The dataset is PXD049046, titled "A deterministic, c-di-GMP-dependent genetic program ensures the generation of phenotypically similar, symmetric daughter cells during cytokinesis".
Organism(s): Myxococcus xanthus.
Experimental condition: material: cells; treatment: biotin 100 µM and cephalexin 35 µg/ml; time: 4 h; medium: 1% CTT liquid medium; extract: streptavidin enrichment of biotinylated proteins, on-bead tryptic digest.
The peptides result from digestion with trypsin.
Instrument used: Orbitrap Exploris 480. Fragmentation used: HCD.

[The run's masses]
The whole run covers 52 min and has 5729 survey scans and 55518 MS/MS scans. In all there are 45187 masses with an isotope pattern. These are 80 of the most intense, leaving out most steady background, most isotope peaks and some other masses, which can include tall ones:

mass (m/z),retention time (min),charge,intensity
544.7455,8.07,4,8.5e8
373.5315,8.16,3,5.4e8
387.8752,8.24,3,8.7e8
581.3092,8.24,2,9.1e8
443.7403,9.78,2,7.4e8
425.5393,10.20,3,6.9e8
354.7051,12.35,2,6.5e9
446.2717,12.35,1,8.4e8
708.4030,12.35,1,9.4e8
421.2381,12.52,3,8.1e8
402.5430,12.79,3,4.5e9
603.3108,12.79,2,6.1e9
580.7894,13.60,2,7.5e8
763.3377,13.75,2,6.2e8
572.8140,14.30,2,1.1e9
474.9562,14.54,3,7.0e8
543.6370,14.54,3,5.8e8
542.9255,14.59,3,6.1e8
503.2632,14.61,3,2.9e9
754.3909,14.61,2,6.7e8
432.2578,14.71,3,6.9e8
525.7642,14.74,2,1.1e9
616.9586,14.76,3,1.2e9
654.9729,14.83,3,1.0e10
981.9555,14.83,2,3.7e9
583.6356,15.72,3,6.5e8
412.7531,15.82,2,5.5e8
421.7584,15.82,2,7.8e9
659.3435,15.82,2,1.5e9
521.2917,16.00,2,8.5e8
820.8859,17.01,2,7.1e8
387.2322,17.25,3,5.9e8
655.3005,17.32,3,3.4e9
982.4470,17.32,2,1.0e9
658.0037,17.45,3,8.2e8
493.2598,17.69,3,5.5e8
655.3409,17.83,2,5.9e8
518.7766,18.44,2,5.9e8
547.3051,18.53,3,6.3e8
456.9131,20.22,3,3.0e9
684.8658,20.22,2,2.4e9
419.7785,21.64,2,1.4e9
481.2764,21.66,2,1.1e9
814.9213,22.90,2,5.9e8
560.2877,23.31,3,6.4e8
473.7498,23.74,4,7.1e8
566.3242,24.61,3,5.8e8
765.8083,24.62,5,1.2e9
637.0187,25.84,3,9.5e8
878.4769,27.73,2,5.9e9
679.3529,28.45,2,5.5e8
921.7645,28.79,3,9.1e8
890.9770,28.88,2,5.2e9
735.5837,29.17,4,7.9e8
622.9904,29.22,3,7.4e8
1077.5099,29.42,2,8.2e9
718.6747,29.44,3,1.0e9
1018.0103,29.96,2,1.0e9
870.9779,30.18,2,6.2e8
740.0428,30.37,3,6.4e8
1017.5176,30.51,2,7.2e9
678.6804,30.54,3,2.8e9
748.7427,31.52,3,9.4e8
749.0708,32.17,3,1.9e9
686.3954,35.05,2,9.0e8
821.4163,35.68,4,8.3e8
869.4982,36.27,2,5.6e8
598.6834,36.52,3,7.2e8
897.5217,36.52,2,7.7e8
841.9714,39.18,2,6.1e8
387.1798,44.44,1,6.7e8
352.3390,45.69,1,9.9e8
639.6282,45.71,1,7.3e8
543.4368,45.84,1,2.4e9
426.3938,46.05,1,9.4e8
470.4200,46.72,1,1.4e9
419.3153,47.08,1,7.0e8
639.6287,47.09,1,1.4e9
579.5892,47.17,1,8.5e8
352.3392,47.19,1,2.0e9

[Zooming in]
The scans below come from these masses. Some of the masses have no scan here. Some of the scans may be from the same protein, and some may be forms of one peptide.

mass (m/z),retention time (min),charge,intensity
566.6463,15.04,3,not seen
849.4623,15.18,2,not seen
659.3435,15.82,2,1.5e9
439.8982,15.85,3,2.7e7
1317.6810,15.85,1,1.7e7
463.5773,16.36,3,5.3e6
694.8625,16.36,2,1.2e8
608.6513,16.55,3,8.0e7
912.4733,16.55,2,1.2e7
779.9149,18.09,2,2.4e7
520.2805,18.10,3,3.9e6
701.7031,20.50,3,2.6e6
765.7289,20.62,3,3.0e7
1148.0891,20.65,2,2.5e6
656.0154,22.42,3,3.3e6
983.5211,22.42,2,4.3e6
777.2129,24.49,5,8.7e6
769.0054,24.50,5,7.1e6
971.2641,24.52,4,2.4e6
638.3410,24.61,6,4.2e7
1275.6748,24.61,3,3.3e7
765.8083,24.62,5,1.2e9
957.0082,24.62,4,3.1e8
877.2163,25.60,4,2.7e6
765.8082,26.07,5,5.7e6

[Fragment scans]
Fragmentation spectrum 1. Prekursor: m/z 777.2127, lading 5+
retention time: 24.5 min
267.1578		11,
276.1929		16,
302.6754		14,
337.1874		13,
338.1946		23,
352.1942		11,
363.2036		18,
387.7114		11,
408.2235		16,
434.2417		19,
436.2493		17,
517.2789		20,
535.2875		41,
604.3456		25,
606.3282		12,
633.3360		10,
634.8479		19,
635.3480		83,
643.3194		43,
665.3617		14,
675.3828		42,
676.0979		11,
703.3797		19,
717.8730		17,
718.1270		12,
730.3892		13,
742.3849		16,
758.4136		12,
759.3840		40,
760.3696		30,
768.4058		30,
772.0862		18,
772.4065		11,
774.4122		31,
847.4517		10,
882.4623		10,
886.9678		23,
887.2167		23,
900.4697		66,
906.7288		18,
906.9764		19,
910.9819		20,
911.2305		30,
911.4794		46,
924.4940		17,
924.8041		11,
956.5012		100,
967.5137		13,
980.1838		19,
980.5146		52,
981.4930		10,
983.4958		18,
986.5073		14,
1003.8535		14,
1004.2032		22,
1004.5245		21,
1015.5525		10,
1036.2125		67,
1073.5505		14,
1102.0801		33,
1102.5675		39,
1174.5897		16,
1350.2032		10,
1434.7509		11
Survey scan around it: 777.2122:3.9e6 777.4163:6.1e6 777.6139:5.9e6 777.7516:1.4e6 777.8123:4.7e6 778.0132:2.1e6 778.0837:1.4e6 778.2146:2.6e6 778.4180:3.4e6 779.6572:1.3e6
Candidates:
1. VAAPPPAATPAAPAPAAEKPVE[+57.0215]KPGHQVTSPFVGTFYR (prob. 0.20)
2. VAAPPPAATPAAPAPAAEKPVEKPGH[+57.0215]QVTSPFVGTFYR (prob. 0.05)
3. another sequence or form (prob. 0.75)
The doubt is over which residue is modified.
Source protein: Biotin carboxyl carrier protein of acetyl-CoA carboxylase (accB, Q1D0B8), if the peptide is right
Interpreted peaks for the leading candidate:
337.1874	int AAPP
363.2036	int APPP
408.2235	int PAAPA
434.2417	int PPPAA
436.2493	b5
535.2875	int PPPAAT
604.3456	b7
643.3194	y5
665.3617	int PVE[+57.0215]KPG
675.3828	b8
742.3849	y6
758.4136	b9-H2O
900.4697	y24(3+)
910.9819	y16(2+)
956.5012	y26(3+)
980.1838	y27(3+)
980.5146	y27(3+) isotope
986.5073	y8
1003.8535	y28(3+)
1015.5525	b12
1036.2125	y29(3+)
1073.5505	y9
1102.0801	y19(2+)
1174.5897	y10
1350.2032	y24(2+)

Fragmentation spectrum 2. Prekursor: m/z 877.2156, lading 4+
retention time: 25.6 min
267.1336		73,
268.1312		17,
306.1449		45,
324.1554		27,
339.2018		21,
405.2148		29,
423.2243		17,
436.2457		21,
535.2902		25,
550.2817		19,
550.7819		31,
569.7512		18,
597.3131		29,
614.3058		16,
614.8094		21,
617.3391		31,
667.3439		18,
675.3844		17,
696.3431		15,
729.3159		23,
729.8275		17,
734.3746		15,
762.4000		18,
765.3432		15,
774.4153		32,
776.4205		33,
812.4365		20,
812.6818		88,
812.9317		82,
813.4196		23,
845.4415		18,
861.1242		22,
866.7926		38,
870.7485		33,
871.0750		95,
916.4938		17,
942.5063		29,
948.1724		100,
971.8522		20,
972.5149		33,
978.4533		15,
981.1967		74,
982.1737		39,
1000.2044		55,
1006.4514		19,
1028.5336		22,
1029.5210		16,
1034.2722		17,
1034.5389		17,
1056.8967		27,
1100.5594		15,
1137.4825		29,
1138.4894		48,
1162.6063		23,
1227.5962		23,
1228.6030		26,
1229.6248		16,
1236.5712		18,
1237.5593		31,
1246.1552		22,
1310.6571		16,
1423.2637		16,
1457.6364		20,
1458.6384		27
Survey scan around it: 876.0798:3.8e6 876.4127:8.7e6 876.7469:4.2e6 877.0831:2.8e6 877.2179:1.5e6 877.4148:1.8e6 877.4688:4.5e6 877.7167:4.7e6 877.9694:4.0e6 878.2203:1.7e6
Candidates:
1. VAAPPPAATPAAPAPAAEKPVEKPGHQVTSPFVGTF (prob. 0.60)
2. another sequence or form (prob. 0.40)
Source protein: Biotin carboxyl carrier protein of acetyl-CoA carboxylase (accB, Q1D0B8), if the peptide is right
Interpreted peaks:
267.1336	y2
306.1449	y3-H2O
324.1554	y3
339.2018	b4
405.2148	y4-H2O
423.2243	y4
667.3439	y6
675.3844	b8
776.4205	b9
1028.5336	b32(3+)
1246.1552	y24(2+)

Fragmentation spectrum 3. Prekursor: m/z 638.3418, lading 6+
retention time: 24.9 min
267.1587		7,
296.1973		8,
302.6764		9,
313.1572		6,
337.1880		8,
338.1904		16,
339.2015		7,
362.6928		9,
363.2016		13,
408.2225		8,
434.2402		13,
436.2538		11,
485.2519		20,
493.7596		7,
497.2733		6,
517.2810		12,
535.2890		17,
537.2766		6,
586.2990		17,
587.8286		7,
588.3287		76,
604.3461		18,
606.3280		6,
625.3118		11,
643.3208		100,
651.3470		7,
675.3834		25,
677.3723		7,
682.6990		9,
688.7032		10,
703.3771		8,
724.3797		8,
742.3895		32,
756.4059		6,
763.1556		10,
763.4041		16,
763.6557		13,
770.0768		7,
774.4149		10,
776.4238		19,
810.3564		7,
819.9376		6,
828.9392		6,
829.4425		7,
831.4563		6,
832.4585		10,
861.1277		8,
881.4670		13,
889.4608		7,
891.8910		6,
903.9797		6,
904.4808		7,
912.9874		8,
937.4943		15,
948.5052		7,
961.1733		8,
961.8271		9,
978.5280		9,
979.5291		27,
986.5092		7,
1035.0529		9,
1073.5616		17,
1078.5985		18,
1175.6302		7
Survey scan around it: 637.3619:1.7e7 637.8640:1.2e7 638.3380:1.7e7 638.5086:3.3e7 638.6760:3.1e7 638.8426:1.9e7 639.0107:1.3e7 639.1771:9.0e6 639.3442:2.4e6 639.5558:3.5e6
Candidates:
1. VAAPPPAATPAAPAPAAEKPVEKPGHQVTSPFVGTFYR (prob. 0.90)
Source protein: Biotin carboxyl carrier protein of acetyl-CoA carboxylase (accB, Q1D0B8)
Interpreted peaks:
313.1572	y5-H2O(2+)
337.1880	int AAPP
339.2015	b4
362.6928	y6-H2O(2+)
363.2016	int APPP
408.2225	int PAAPA
434.2402	int PPPAA
436.2538	b5
485.2519	y3
493.7596	y8(2+)
497.2733	int PAAEK
535.2890	int PPPAAT
537.2766	y9(2+)
586.2990	y4
604.3461	b7
625.3118	y5-H2O
643.3208	y5
675.3834	b8
724.3797	y6-H2O
742.3895	y6
831.4563	b19-H2O(2+)
881.4670	y24(3+)
889.4608	y7
937.4943	y26(3+)
961.1733	y27(3+)
979.5291	b31(3+)
986.5092	y8

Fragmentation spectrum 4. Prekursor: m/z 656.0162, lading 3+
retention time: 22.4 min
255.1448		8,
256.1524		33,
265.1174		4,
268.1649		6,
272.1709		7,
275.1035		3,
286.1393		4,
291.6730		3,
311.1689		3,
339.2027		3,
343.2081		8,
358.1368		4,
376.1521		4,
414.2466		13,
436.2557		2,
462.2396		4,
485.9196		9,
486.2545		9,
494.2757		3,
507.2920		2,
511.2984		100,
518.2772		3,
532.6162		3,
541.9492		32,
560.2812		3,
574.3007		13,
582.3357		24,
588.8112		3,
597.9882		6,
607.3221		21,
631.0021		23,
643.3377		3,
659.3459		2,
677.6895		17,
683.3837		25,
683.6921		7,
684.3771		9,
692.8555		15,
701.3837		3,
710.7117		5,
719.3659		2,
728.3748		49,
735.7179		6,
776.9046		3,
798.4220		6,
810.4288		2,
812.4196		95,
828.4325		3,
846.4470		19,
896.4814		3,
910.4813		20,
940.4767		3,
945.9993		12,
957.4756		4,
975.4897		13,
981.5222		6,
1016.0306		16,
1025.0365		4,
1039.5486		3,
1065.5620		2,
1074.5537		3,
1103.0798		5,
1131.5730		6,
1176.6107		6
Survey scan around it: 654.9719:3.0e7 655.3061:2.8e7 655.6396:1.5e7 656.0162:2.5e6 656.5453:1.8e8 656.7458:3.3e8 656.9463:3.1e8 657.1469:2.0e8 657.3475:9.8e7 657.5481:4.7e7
Candidates:
1. AAPAPVAASVGVEYTAPAAPR (prob. 0.99)
Source protein: Biotin carboxyl carrier protein of acetyl-CoA carboxylase (accB, Q1D0B8)
Interpreted peaks:
255.1448	y2-NH3
256.1524	y5(2+)
265.1174	int YT
268.1649	int APV
272.1709	y2
286.1393	int GVE
291.6730	y6(2+)
311.1689	b4
339.2027	int APVA
343.2081	y3
414.2466	y4
436.2557	int PAPVA
494.2757	y5-NH3
507.2920	b6
511.2984	y5
582.3357	y6
659.3459	y13(2+)
683.3837	y7
828.4325	y17(2+)
846.4470	y8
957.4756	y9-H2O
975.4897	y9
1074.5537	y10
1131.5730	y11

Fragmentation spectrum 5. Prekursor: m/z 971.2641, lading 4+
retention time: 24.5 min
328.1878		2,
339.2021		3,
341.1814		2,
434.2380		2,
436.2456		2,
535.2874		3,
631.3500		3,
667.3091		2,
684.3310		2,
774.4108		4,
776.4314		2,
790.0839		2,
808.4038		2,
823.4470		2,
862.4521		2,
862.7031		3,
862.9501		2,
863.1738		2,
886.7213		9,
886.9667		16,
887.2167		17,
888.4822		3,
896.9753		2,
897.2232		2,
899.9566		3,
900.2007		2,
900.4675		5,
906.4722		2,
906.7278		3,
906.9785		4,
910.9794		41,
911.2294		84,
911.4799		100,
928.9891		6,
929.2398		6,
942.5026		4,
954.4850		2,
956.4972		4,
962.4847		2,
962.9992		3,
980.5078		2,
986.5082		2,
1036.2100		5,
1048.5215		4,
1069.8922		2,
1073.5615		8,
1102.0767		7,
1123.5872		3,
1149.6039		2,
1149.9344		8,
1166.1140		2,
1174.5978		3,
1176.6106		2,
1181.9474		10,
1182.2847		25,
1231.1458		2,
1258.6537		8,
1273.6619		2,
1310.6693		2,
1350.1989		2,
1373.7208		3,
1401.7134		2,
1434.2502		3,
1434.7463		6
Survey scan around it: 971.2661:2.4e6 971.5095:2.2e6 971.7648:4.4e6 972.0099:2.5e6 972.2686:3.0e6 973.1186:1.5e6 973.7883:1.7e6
Candidates:
1. VAAPPPAATPAAPAPAAEKPVE[+57.0215]KPGHQVTSPFVGTFYR (prob. 0.15)
2. VAAPPPAATPAAPAPAAEK[+57.0215]PVEKPGHQVTSPFVGTFYR (prob. 0.15)
3. another sequence or form (prob. 0.70)
The doubt is over which residue is modified.
Source protein: Biotin carboxyl carrier protein of acetyl-CoA carboxylase (accB, Q1D0B8), if the peptide is right
Interpreted peaks for the leading candidate:
339.2021	b4
341.1814	int PAAT
434.2380	int PPPAA
535.2874	int PPPAAT
776.4314	b9
900.4675	y24(3+)
910.9794	y16(2+)
956.4972	y26(3+)
986.5082	y8
1036.2100	y29(3+)
1069.8922	y30(3+)
1073.5615	y9
1102.0767	y19(2+)
1149.6039	y33(3+)
1149.9344	y33(3+) isotope
1166.1140	y20(2+)
1174.5978	y10
1181.9474	y34(3+)
1182.2847	b36(3+)
1273.6619	y11
1350.1989	y24(2+)
1401.7134	y12
1434.2502	y26(2+)
1434.7463	y26(2+) isotope

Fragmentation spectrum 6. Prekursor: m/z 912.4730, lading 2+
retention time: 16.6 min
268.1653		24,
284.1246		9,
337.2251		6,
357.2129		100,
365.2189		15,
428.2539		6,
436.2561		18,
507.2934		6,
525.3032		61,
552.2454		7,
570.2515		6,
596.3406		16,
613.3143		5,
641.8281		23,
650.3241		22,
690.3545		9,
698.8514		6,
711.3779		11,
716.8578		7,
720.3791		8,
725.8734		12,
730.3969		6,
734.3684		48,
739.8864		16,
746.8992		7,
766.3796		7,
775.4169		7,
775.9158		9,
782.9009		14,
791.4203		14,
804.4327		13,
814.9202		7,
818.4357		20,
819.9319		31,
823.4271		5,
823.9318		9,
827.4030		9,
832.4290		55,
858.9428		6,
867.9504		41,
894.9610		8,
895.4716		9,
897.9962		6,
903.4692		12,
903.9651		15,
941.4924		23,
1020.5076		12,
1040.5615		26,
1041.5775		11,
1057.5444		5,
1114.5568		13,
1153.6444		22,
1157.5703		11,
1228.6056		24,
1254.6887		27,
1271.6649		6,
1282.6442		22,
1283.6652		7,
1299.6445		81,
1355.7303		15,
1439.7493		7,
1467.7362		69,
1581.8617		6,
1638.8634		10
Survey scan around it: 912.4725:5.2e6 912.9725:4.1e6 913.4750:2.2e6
Candidates:
1. GQGPETTIVHHAAPAPVAA (prob. 0.99)
Source protein: Biotin carboxyl carrier protein of acetyl-CoA carboxylase (accB, Q1D0B8)
Interpreted peaks:
268.1653	int APV
284.1246	int GPE
357.2129	y4
365.2189	int PAPV
428.2539	y5
436.2561	int PAPVA
525.3032	y6
552.2454	b6-H2O
570.2515	b6
596.3406	y7
650.3241	b13(2+)
698.8514	b14(2+)
734.3684	b15(2+)
766.3796	b8-H2O
782.9009	b16(2+)
791.4203	y16(2+)
804.4327	y9
819.9319	y17(2+)
823.4271	b17-H2O(2+)
823.9318	b17-H2O(2+) isotope
832.4290	b17(2+)
858.9428	b18-H2O(2+)
867.9504	b18(2+)
903.4692	parent-H2O(2+)
903.9651	parent-NH3(2+)
941.4924	y10
1020.5076	b10
1040.5615	y11
1153.6444	y12
1157.5703	b11
1228.6056	b12
1254.6887	y13
1299.6445	b13
1355.7303	y14
1467.7362	b15
1638.8634	y17

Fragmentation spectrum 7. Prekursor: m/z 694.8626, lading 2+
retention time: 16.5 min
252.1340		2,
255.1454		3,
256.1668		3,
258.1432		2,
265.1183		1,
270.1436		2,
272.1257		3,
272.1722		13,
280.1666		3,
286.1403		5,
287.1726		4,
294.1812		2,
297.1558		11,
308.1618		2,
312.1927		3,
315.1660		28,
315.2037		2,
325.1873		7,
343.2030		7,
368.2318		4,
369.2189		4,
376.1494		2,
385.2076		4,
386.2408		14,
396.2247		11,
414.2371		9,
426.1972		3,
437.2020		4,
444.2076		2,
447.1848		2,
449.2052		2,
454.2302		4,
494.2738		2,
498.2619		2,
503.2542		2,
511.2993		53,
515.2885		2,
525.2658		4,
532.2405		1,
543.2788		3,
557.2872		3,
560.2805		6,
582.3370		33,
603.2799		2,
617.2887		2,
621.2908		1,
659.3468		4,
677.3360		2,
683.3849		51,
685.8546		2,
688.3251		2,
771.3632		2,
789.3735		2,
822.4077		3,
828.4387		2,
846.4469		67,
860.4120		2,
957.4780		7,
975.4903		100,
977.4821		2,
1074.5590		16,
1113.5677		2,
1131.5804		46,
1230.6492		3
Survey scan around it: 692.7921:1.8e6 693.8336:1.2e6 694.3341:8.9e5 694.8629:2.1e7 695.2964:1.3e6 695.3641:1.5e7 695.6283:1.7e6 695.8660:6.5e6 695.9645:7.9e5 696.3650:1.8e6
Compared with scan 4, this peptide measures about 577.32 Da lighter. Recurring here: scan 4's y2, y5, y6, y7, y8, y10, y11 and y13(2+).
Candidates:
1. ASVGVEYTAPAAPR (prob. 0.99)
Source protein: Biotin carboxyl carrier protein of acetyl-CoA carboxylase (accB, Q1D0B8)
Interpreted peaks:
252.1340	int TAP-H2O
255.1454	y2-NH3
256.1668	int VGV
258.1432	b3
265.1183	int YT
270.1436	int TAP
272.1722	y2
286.1403	int GVE
287.1726	a4
297.1558	b4-H2O
315.1660	b4
385.2076	int VGVE
386.2408	a5
396.2247	b5-H2O
414.2371	b5
449.2052	int GVEY
494.2738	y5-NH3
511.2993	y5
525.2658	b6-H2O
543.2788	b6
557.2872	y11-H2O(2+)
582.3370	y6
659.3468	y13(2+)
683.3849	y7
685.8546	parent-H2O(2+)
688.3251	b7-H2O
789.3735	b8-H2O
828.4387	y8-H2O
846.4469	y8
860.4120	b9-H2O
1074.5590	y10
1113.5677	y11-H2O
1131.5804	y11
1230.6492	y12

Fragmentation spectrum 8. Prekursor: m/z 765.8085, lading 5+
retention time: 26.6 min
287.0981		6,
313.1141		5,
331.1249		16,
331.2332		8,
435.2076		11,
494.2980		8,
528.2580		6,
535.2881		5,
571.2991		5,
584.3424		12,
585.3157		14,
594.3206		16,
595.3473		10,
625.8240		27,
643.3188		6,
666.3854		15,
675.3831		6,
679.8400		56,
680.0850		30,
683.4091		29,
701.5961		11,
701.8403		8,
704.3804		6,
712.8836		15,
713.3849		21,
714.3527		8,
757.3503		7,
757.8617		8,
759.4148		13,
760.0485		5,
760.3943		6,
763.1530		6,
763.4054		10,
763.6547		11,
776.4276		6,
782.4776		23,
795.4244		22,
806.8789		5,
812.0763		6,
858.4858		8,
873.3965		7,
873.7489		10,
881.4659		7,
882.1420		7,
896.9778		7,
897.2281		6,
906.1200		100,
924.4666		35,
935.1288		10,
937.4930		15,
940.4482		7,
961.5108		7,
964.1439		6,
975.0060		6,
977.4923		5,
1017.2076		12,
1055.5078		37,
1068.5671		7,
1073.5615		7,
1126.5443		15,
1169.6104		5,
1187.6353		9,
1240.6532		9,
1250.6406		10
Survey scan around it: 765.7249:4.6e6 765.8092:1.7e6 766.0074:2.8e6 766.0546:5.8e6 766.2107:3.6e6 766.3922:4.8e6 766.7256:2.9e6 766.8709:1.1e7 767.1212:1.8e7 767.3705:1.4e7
The same neutral mass as scan 3, in a different charge state, but 2 min later. Recurring here: that scan's b8, y5, y24(3+) and y26(3+).
Candidates:
1. VAAPPPAATPAAPAPAAEKPVEKPGHQVTSPFVGTFYR (prob. 0.60)
2. another sequence or form (prob. 0.40)
Source protein: Biotin carboxyl carrier protein of acetyl-CoA carboxylase (accB, Q1D0B8), if the peptide is right
Interpreted peaks:
643.3188	y5
675.3831	b8
776.4276	b9
881.4659	y24(3+)
937.4930	y26(3+)
1017.2076	y29(3+)
1073.5615	y9
Likely interfering peptide: KQDVLVVGGGDTAMEEATYLAK, 3+, precursor 765.72. Ions: y3 331.2332, y4 494.2980, b5 584.3424, y5 595.3473, y6 666.3854, b6 683.4091, b7 782.4776, y7 795.4244, y8 924.4666, y9 1055.5078, b11 1068.5671, y10 1126.5443, b12 1169.6104, b13 1240.6532

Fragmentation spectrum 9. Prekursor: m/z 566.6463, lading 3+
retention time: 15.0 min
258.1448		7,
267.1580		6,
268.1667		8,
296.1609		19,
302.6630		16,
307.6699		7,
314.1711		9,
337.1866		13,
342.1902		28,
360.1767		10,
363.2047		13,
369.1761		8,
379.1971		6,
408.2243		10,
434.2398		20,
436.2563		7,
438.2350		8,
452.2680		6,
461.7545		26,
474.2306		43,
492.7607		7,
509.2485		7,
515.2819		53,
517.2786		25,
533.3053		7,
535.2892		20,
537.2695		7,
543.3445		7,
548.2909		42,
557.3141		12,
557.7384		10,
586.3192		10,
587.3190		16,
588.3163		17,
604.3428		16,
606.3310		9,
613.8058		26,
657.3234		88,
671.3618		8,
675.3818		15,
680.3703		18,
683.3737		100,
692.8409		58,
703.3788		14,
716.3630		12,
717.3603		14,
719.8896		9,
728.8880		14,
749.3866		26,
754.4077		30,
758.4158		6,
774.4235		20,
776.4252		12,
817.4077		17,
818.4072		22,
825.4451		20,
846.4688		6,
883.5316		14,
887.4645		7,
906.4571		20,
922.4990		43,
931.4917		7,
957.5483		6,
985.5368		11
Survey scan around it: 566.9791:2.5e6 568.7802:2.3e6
Against scan 3, the neutral mass is about 2127.09 Da lighter. The peaks in common include scan 3's b5, b7 and b8.
Candidates:
1. VAAPPPAATPAAPAPAAEK (prob. 0.99)
Source protein: Biotin carboxyl carrier protein of acetyl-CoA carboxylase (accB, Q1D0B8)
Interpreted peaks:
258.1448	y5(2+)
337.1866	int AAPP
342.1902	y7(2+)
363.2047	int APPP
369.1761	int PAAE
408.2243	int PAAPA
434.2398	int PPPAA
436.2563	b5
438.2350	int PPAAT
461.7545	y10(2+)
515.2819	y5
533.3053	b6
535.2892	int PPPAAT
537.2695	int PAPAAE
586.3192	y6
604.3428	b7
671.3618	y15-H2O(2+)
675.3818	b8
680.3703	y15(2+)
683.3737	y7
719.8896	y16-H2O(2+)
728.8880	y16(2+)
754.4077	y8
758.4158	b9-H2O
776.4252	b9
825.4451	y9
922.4990	y10

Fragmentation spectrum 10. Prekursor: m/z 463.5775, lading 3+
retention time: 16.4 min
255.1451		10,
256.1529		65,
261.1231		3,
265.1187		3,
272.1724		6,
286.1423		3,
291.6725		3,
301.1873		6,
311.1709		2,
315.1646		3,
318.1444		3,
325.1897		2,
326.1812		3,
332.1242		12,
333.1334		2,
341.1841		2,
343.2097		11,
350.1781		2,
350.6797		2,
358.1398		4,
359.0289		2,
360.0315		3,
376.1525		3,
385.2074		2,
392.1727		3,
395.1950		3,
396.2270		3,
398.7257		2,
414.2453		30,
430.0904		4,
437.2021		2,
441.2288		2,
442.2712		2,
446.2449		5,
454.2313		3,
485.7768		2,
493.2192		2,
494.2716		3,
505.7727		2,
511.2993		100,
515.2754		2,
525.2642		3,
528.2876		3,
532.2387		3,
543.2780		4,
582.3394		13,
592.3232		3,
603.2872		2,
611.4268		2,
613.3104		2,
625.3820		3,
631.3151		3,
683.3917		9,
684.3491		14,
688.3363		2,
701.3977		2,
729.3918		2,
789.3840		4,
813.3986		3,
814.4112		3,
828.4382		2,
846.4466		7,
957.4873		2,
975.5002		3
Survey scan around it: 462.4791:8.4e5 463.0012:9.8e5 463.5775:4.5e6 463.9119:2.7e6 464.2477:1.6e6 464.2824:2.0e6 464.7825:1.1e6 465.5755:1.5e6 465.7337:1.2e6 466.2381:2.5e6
Same neutral mass as scan 7, at another charge and at about the same time. The peaks in common include that scan's b4, b6, y2, y5, y6, y7 and y8.
Candidates:
1. ASVGVEYTAPAAPR (prob. 0.99)
Source protein: Biotin carboxyl carrier protein of acetyl-CoA carboxylase (accB, Q1D0B8)
Interpreted peaks:
255.1451	y2-NH3
256.1529	y5(2+)
265.1187	int YT
272.1724	y2
286.1423	int GVE
291.6725	y6(2+)
311.1709	int APAA
315.1646	b4
326.1812	y3-NH3
341.1841	int TAPA
343.2097	y3
385.2074	int VGVE
396.2270	b5-H2O
414.2453	y4
494.2716	y5-NH3
511.2993	y5
525.2642	b6-H2O
543.2780	b6
582.3394	y6
683.3917	y7
688.3363	b7-H2O
789.3840	b8-H2O
828.4382	y8-H2O
846.4466	y8
957.4873	y9-H2O
975.5002	y9

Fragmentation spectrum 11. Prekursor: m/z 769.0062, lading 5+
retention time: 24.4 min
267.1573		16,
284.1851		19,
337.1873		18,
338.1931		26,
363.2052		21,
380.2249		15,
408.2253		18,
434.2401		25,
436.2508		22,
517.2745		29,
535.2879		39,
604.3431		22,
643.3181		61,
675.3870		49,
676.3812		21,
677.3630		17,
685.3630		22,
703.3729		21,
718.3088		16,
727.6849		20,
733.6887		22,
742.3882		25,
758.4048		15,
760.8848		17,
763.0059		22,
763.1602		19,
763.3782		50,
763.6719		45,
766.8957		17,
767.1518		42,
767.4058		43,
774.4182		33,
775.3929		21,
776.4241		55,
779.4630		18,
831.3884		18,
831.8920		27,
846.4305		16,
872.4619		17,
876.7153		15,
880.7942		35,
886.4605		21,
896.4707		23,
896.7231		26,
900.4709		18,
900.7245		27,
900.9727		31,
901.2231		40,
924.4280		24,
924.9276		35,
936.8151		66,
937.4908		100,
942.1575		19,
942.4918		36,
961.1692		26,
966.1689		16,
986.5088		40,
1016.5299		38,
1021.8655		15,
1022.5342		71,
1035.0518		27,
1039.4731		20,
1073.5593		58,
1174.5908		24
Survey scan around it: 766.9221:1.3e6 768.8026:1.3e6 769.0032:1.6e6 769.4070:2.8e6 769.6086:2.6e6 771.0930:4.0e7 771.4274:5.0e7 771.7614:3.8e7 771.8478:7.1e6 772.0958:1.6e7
Candidates: unidentified

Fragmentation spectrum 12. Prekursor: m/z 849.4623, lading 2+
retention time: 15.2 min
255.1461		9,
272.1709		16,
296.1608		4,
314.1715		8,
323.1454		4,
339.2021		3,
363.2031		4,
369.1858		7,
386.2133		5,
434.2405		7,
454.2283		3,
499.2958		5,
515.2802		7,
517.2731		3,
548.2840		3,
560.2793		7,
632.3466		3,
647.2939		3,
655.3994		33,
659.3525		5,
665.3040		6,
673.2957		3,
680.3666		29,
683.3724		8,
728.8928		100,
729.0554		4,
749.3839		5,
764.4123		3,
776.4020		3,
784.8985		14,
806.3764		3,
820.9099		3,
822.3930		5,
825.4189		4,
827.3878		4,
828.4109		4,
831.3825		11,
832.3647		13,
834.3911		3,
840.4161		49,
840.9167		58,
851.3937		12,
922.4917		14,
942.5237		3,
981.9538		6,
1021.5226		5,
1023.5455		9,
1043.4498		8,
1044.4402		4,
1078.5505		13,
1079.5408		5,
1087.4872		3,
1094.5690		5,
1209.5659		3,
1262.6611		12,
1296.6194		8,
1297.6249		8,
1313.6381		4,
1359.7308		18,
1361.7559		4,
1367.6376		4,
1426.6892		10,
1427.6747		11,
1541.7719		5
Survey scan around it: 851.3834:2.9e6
The same neutral mass as scan 9, at another charge and at about the same time. Shared peaks include that scan's y5, y7, y10, y15(2+) and y16(2+).
Candidates:
1. VAAPPPAATPAAPAPAAEK (prob. 0.99)
Source protein: Biotin carboxyl carrier protein of acetyl-CoA carboxylase (accB, Q1D0B8)
Interpreted peaks:
339.2021	b4
363.2031	int APPP
434.2405	int PPPAA
515.2802	y5
680.3666	y15(2+)
683.3724	y7
728.8928	y16(2+)
764.4123	y17(2+)
922.4917	y10
1023.5455	y11
1094.5690	y12
1262.6611	y14
1359.7308	y15

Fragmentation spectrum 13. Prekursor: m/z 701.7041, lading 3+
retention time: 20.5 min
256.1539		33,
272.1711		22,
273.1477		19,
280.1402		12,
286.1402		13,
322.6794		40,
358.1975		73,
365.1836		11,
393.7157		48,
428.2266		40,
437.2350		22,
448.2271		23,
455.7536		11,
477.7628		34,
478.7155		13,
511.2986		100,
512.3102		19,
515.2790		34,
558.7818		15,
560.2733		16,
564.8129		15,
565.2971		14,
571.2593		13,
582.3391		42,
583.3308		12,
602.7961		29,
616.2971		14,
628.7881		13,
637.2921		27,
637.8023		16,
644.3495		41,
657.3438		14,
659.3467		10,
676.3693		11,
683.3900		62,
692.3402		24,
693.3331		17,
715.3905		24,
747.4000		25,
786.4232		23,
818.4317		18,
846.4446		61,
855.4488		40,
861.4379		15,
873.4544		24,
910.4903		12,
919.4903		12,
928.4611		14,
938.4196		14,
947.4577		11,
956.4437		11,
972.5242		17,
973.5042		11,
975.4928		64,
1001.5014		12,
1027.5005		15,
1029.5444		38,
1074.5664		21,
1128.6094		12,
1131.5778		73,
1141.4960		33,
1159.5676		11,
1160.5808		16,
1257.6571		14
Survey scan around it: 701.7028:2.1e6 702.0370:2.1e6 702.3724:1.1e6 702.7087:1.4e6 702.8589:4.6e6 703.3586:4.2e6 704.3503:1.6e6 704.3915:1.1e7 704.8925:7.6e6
Relative to scan 4, the neutral mass is about 137.06 Da heavier. The peaks in common include scan 4's y5(2+), y6, y7, y8, y9, y10, y11 and y13(2+). Moved by the same mass: that scan's b4 to 448.2271 (b5 here), b6 to 644.3495 (b7 here).
Candidates:
1. HAAPAPVAASVGVEYTAPAAPR (prob. 0.99)
Source protein: Biotin carboxyl carrier protein of acetyl-CoA carboxylase (accB, Q1D0B8)
Interpreted peaks:
256.1539	y5(2+)
272.1711	y2
273.1477	b6(2+)
280.1402	b3
286.1402	int GVE
322.6794	b7(2+)
358.1975	b8(2+)
393.7157	b9(2+)
428.2266	b10-H2O(2+)
437.2350	b10(2+)
448.2271	b5
477.7628	b11-H2O(2+)
511.2986	y5
515.2790	b12(2+)
564.8129	b13(2+)
582.3391	y6
644.3495	b7
659.3467	y13(2+)
683.3900	y7
715.3905	b8
786.4232	b9
846.4446	y8
855.4488	b10-H2O
873.4544	b10
972.5242	b11
975.4928	y9
1029.5444	b12
1074.5664	y10
1128.6094	b13
1131.5778	y11
1257.6571	b14

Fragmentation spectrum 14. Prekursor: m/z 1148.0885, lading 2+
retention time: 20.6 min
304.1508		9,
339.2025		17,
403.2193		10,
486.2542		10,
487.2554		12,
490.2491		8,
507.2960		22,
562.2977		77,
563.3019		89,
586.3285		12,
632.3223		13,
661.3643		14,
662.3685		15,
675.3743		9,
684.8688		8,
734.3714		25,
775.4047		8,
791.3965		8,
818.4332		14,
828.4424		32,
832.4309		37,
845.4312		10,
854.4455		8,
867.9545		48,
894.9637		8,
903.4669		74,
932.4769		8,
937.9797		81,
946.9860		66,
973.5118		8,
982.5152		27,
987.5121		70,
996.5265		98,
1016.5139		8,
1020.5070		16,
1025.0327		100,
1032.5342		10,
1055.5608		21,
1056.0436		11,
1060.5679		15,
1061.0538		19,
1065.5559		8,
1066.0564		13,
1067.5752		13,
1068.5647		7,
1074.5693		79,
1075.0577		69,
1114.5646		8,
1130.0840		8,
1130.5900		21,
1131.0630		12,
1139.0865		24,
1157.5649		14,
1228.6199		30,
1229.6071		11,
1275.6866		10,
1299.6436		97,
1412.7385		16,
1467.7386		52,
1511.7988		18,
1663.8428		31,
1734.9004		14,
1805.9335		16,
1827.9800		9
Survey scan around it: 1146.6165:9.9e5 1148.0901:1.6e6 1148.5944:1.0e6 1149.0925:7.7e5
Relative to scan 6, this peptide measures about 471.23 Da heavier. Recurring here: that scan's b10, b11, b12, b13, b15, b15(2+), b17(2+) and b18(2+). Shifted by that mass: scan 6's y4 to 828.4424 (y9 here), y6 to 996.5265 (y11 here), y7 to 1067.5752 (y12 here), y9 to 1275.6866 (y14 here), y10 to 1412.7385 (y15 here).
Candidates:
1. GQGPETTIVHHAAPAPVAASVGVE (prob. 0.99)
Source protein: Biotin carboxyl carrier protein of acetyl-CoA carboxylase (accB, Q1D0B8)
Interpreted peaks:
304.1508	y3
339.2025	int APVA
403.2193	y4
490.2491	y5
507.2960	int PAPVAA
632.3223	y7
734.3714	b15(2+)
828.4424	y9
832.4309	b17(2+)
854.4455	y18-H2O(2+)
867.9545	b18(2+)
894.9637	b19-NH3(2+)
903.4669	b19(2+)
937.9797	b20-H2O(2+)
946.9860	b20(2+)
987.5121	b21-H2O(2+)
996.5265	y11
1016.5139	b22-NH3(2+)
1020.5070	b10
1025.0327	b22(2+)
1055.5608	y22(2+)
1065.5559	b23-H2O(2+)
1066.0564	b23-NH3(2+)
1067.5752	y12
1074.5693	b23(2+)
1139.0865	parent-H2O(2+)
1157.5649	b11
1228.6199	b12
1275.6866	y14
1299.6436	b13
1412.7385	y15
1467.7386	b15
1511.7988	y16
1663.8428	b17
1734.9004	b18
1805.9335	b19

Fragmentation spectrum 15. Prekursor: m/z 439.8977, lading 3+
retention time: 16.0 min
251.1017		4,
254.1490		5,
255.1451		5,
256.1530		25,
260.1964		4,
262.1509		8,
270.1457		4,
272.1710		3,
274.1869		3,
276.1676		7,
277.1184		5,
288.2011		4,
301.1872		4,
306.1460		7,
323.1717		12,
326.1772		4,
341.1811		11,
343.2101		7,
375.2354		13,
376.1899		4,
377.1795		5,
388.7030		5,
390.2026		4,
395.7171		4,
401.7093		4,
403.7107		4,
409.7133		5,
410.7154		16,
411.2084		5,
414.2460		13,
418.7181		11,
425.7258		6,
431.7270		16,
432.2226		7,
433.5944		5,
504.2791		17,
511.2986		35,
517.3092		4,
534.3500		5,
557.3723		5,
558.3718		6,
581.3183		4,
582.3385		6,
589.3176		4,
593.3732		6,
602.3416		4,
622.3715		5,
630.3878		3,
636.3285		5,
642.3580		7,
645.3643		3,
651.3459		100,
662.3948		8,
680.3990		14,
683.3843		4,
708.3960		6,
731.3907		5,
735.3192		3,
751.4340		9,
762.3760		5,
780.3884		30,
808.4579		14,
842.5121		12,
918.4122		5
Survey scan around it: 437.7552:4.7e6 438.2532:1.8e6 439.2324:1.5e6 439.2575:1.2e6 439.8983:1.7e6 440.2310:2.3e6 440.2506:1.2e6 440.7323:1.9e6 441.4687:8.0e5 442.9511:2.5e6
Compared with scan 7, the neutral mass is about 71.04 Da lighter. Shared peaks include that scan's y2, y5, y6 and y7.
Candidates:
1. SVGVEYTAPAAPR (prob. 0.99)
Source protein: Biotin carboxyl carrier protein of acetyl-CoA carboxylase (accB, Q1D0B8)
Interpreted peaks:
255.1451	y2-NH3
256.1530	y5(2+)
272.1710	y2
343.2101	y3
414.2460	y4
511.2986	y5
582.3385	y6
683.3843	y7

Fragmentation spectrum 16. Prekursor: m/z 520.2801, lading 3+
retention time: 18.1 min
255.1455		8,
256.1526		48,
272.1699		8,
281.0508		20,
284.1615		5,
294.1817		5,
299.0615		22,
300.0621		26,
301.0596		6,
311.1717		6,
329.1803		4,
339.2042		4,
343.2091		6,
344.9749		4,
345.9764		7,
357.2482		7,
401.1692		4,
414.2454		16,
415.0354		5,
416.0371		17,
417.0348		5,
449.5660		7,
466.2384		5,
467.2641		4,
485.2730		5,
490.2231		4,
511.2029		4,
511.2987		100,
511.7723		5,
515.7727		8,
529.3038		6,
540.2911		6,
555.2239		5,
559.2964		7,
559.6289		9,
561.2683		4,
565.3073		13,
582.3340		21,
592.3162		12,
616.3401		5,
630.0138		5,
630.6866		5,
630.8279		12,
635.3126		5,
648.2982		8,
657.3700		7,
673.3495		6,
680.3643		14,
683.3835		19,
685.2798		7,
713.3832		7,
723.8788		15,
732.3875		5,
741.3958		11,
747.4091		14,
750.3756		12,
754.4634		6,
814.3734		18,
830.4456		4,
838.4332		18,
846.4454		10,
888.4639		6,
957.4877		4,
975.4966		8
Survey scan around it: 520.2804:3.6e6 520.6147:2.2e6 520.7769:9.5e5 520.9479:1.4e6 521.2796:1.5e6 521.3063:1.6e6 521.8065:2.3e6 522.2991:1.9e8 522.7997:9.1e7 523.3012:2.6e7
Against scan 10, the neutral mass is about 170.11 Da heavier. Recurring here: that scan's y3, y4, y5, y5(2+), y6, y7, y8 and y9. Shifted by that mass: scan 10's b4 to 485.2730 (b6 here), b6 to 713.3832 (b8 here).
Candidates:
1. VAASVGVEYTAPAAPR (prob. 0.99)
Source protein: Biotin carboxyl carrier protein of acetyl-CoA carboxylase (accB, Q1D0B8)
Interpreted peaks:
255.1455	y2-NH3
256.1526	y5(2+)
272.1699	y2
311.1717	b4-H2O
329.1803	b4
343.2091	y3
414.2454	y4
467.2641	b6-H2O
485.2730	b6
511.2987	y5
565.3073	y6-NH3
582.3340	y6
683.3835	y7
713.3832	b8
846.4454	y8
975.4966	y9

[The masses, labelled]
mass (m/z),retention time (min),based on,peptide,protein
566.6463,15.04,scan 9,VAAPPPAATPAAPAPAAEK,accB
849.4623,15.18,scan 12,VAAPPPAATPAAPAPAAEK,accB
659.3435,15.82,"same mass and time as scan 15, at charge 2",SVGVEYTAPAAPR,accB
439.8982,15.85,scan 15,SVGVEYTAPAAPR,accB
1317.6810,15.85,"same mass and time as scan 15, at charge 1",SVGVEYTAPAAPR,accB
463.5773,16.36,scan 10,ASVGVEYTAPAAPR,accB
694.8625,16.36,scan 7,ASVGVEYTAPAAPR,accB
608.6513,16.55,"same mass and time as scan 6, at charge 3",GQGPETTIVHHAAPAPVAA,accB
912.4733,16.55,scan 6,GQGPETTIVHHAAPAPVAA,accB
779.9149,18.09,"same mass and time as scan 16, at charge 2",VAASVGVEYTAPAAPR,accB
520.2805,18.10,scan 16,VAASVGVEYTAPAAPR,accB
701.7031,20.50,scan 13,HAAPAPVAASVGVEYTAPAAPR,accB
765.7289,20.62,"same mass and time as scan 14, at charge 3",GQGPETTIVHHAAPAPVAASVGVE,accB
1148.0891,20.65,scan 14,GQGPETTIVHHAAPAPVAASVGVE,accB
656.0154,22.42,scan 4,AAPAPVAASVGVEYTAPAAPR,accB
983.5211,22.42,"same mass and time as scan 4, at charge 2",AAPAPVAASVGVEYTAPAAPR,accB
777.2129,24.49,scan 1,VAAPPPAATPAAPAPAAEKPVE[+57.0215]KPGHQVTSPFVGTFYR (only a guess),"accB, if the peptide is right"
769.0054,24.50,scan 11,unknown,-
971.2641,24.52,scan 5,VAAPPPAATPAAPAPAAEKPVE[+57.0215]KPGHQVTSPFVGTFYR (only a guess),"accB, if the peptide is right"
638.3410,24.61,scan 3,VAAPPPAATPAAPAPAAEKPVEKPGHQVTSPFVGTFYR,accB
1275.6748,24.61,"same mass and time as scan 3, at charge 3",VAAPPPAATPAAPAPAAEKPVEKPGHQVTSPFVGTFYR,accB
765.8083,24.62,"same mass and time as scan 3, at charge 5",VAAPPPAATPAAPAPAAEKPVEKPGHQVTSPFVGTFYR,accB
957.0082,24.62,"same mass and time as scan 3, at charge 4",VAAPPPAATPAAPAPAAEKPVEKPGHQVTSPFVGTFYR,accB
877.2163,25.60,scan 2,VAAPPPAATPAAPAPAAEKPVEKPGHQVTSPFVGTF (uncertain),"accB, if the peptide is right"
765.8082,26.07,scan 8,VAAPPPAATPAAPAPAAEKPVEKPGHQVTSPFVGTFYR (uncertain),"accB, if the peptide is right"

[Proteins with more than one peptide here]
- Scans 3, 4, 6, 7, 9, 10, 12, 13, 14, 15 and 16: 9 peptides of Biotin carboxyl carrier protein of acetyl-CoA carboxylase (accB, Q1D0B8). These scans cover residues 65-134 of its 199 residues. Scans 1, 2, 5 and 8 may belong here too.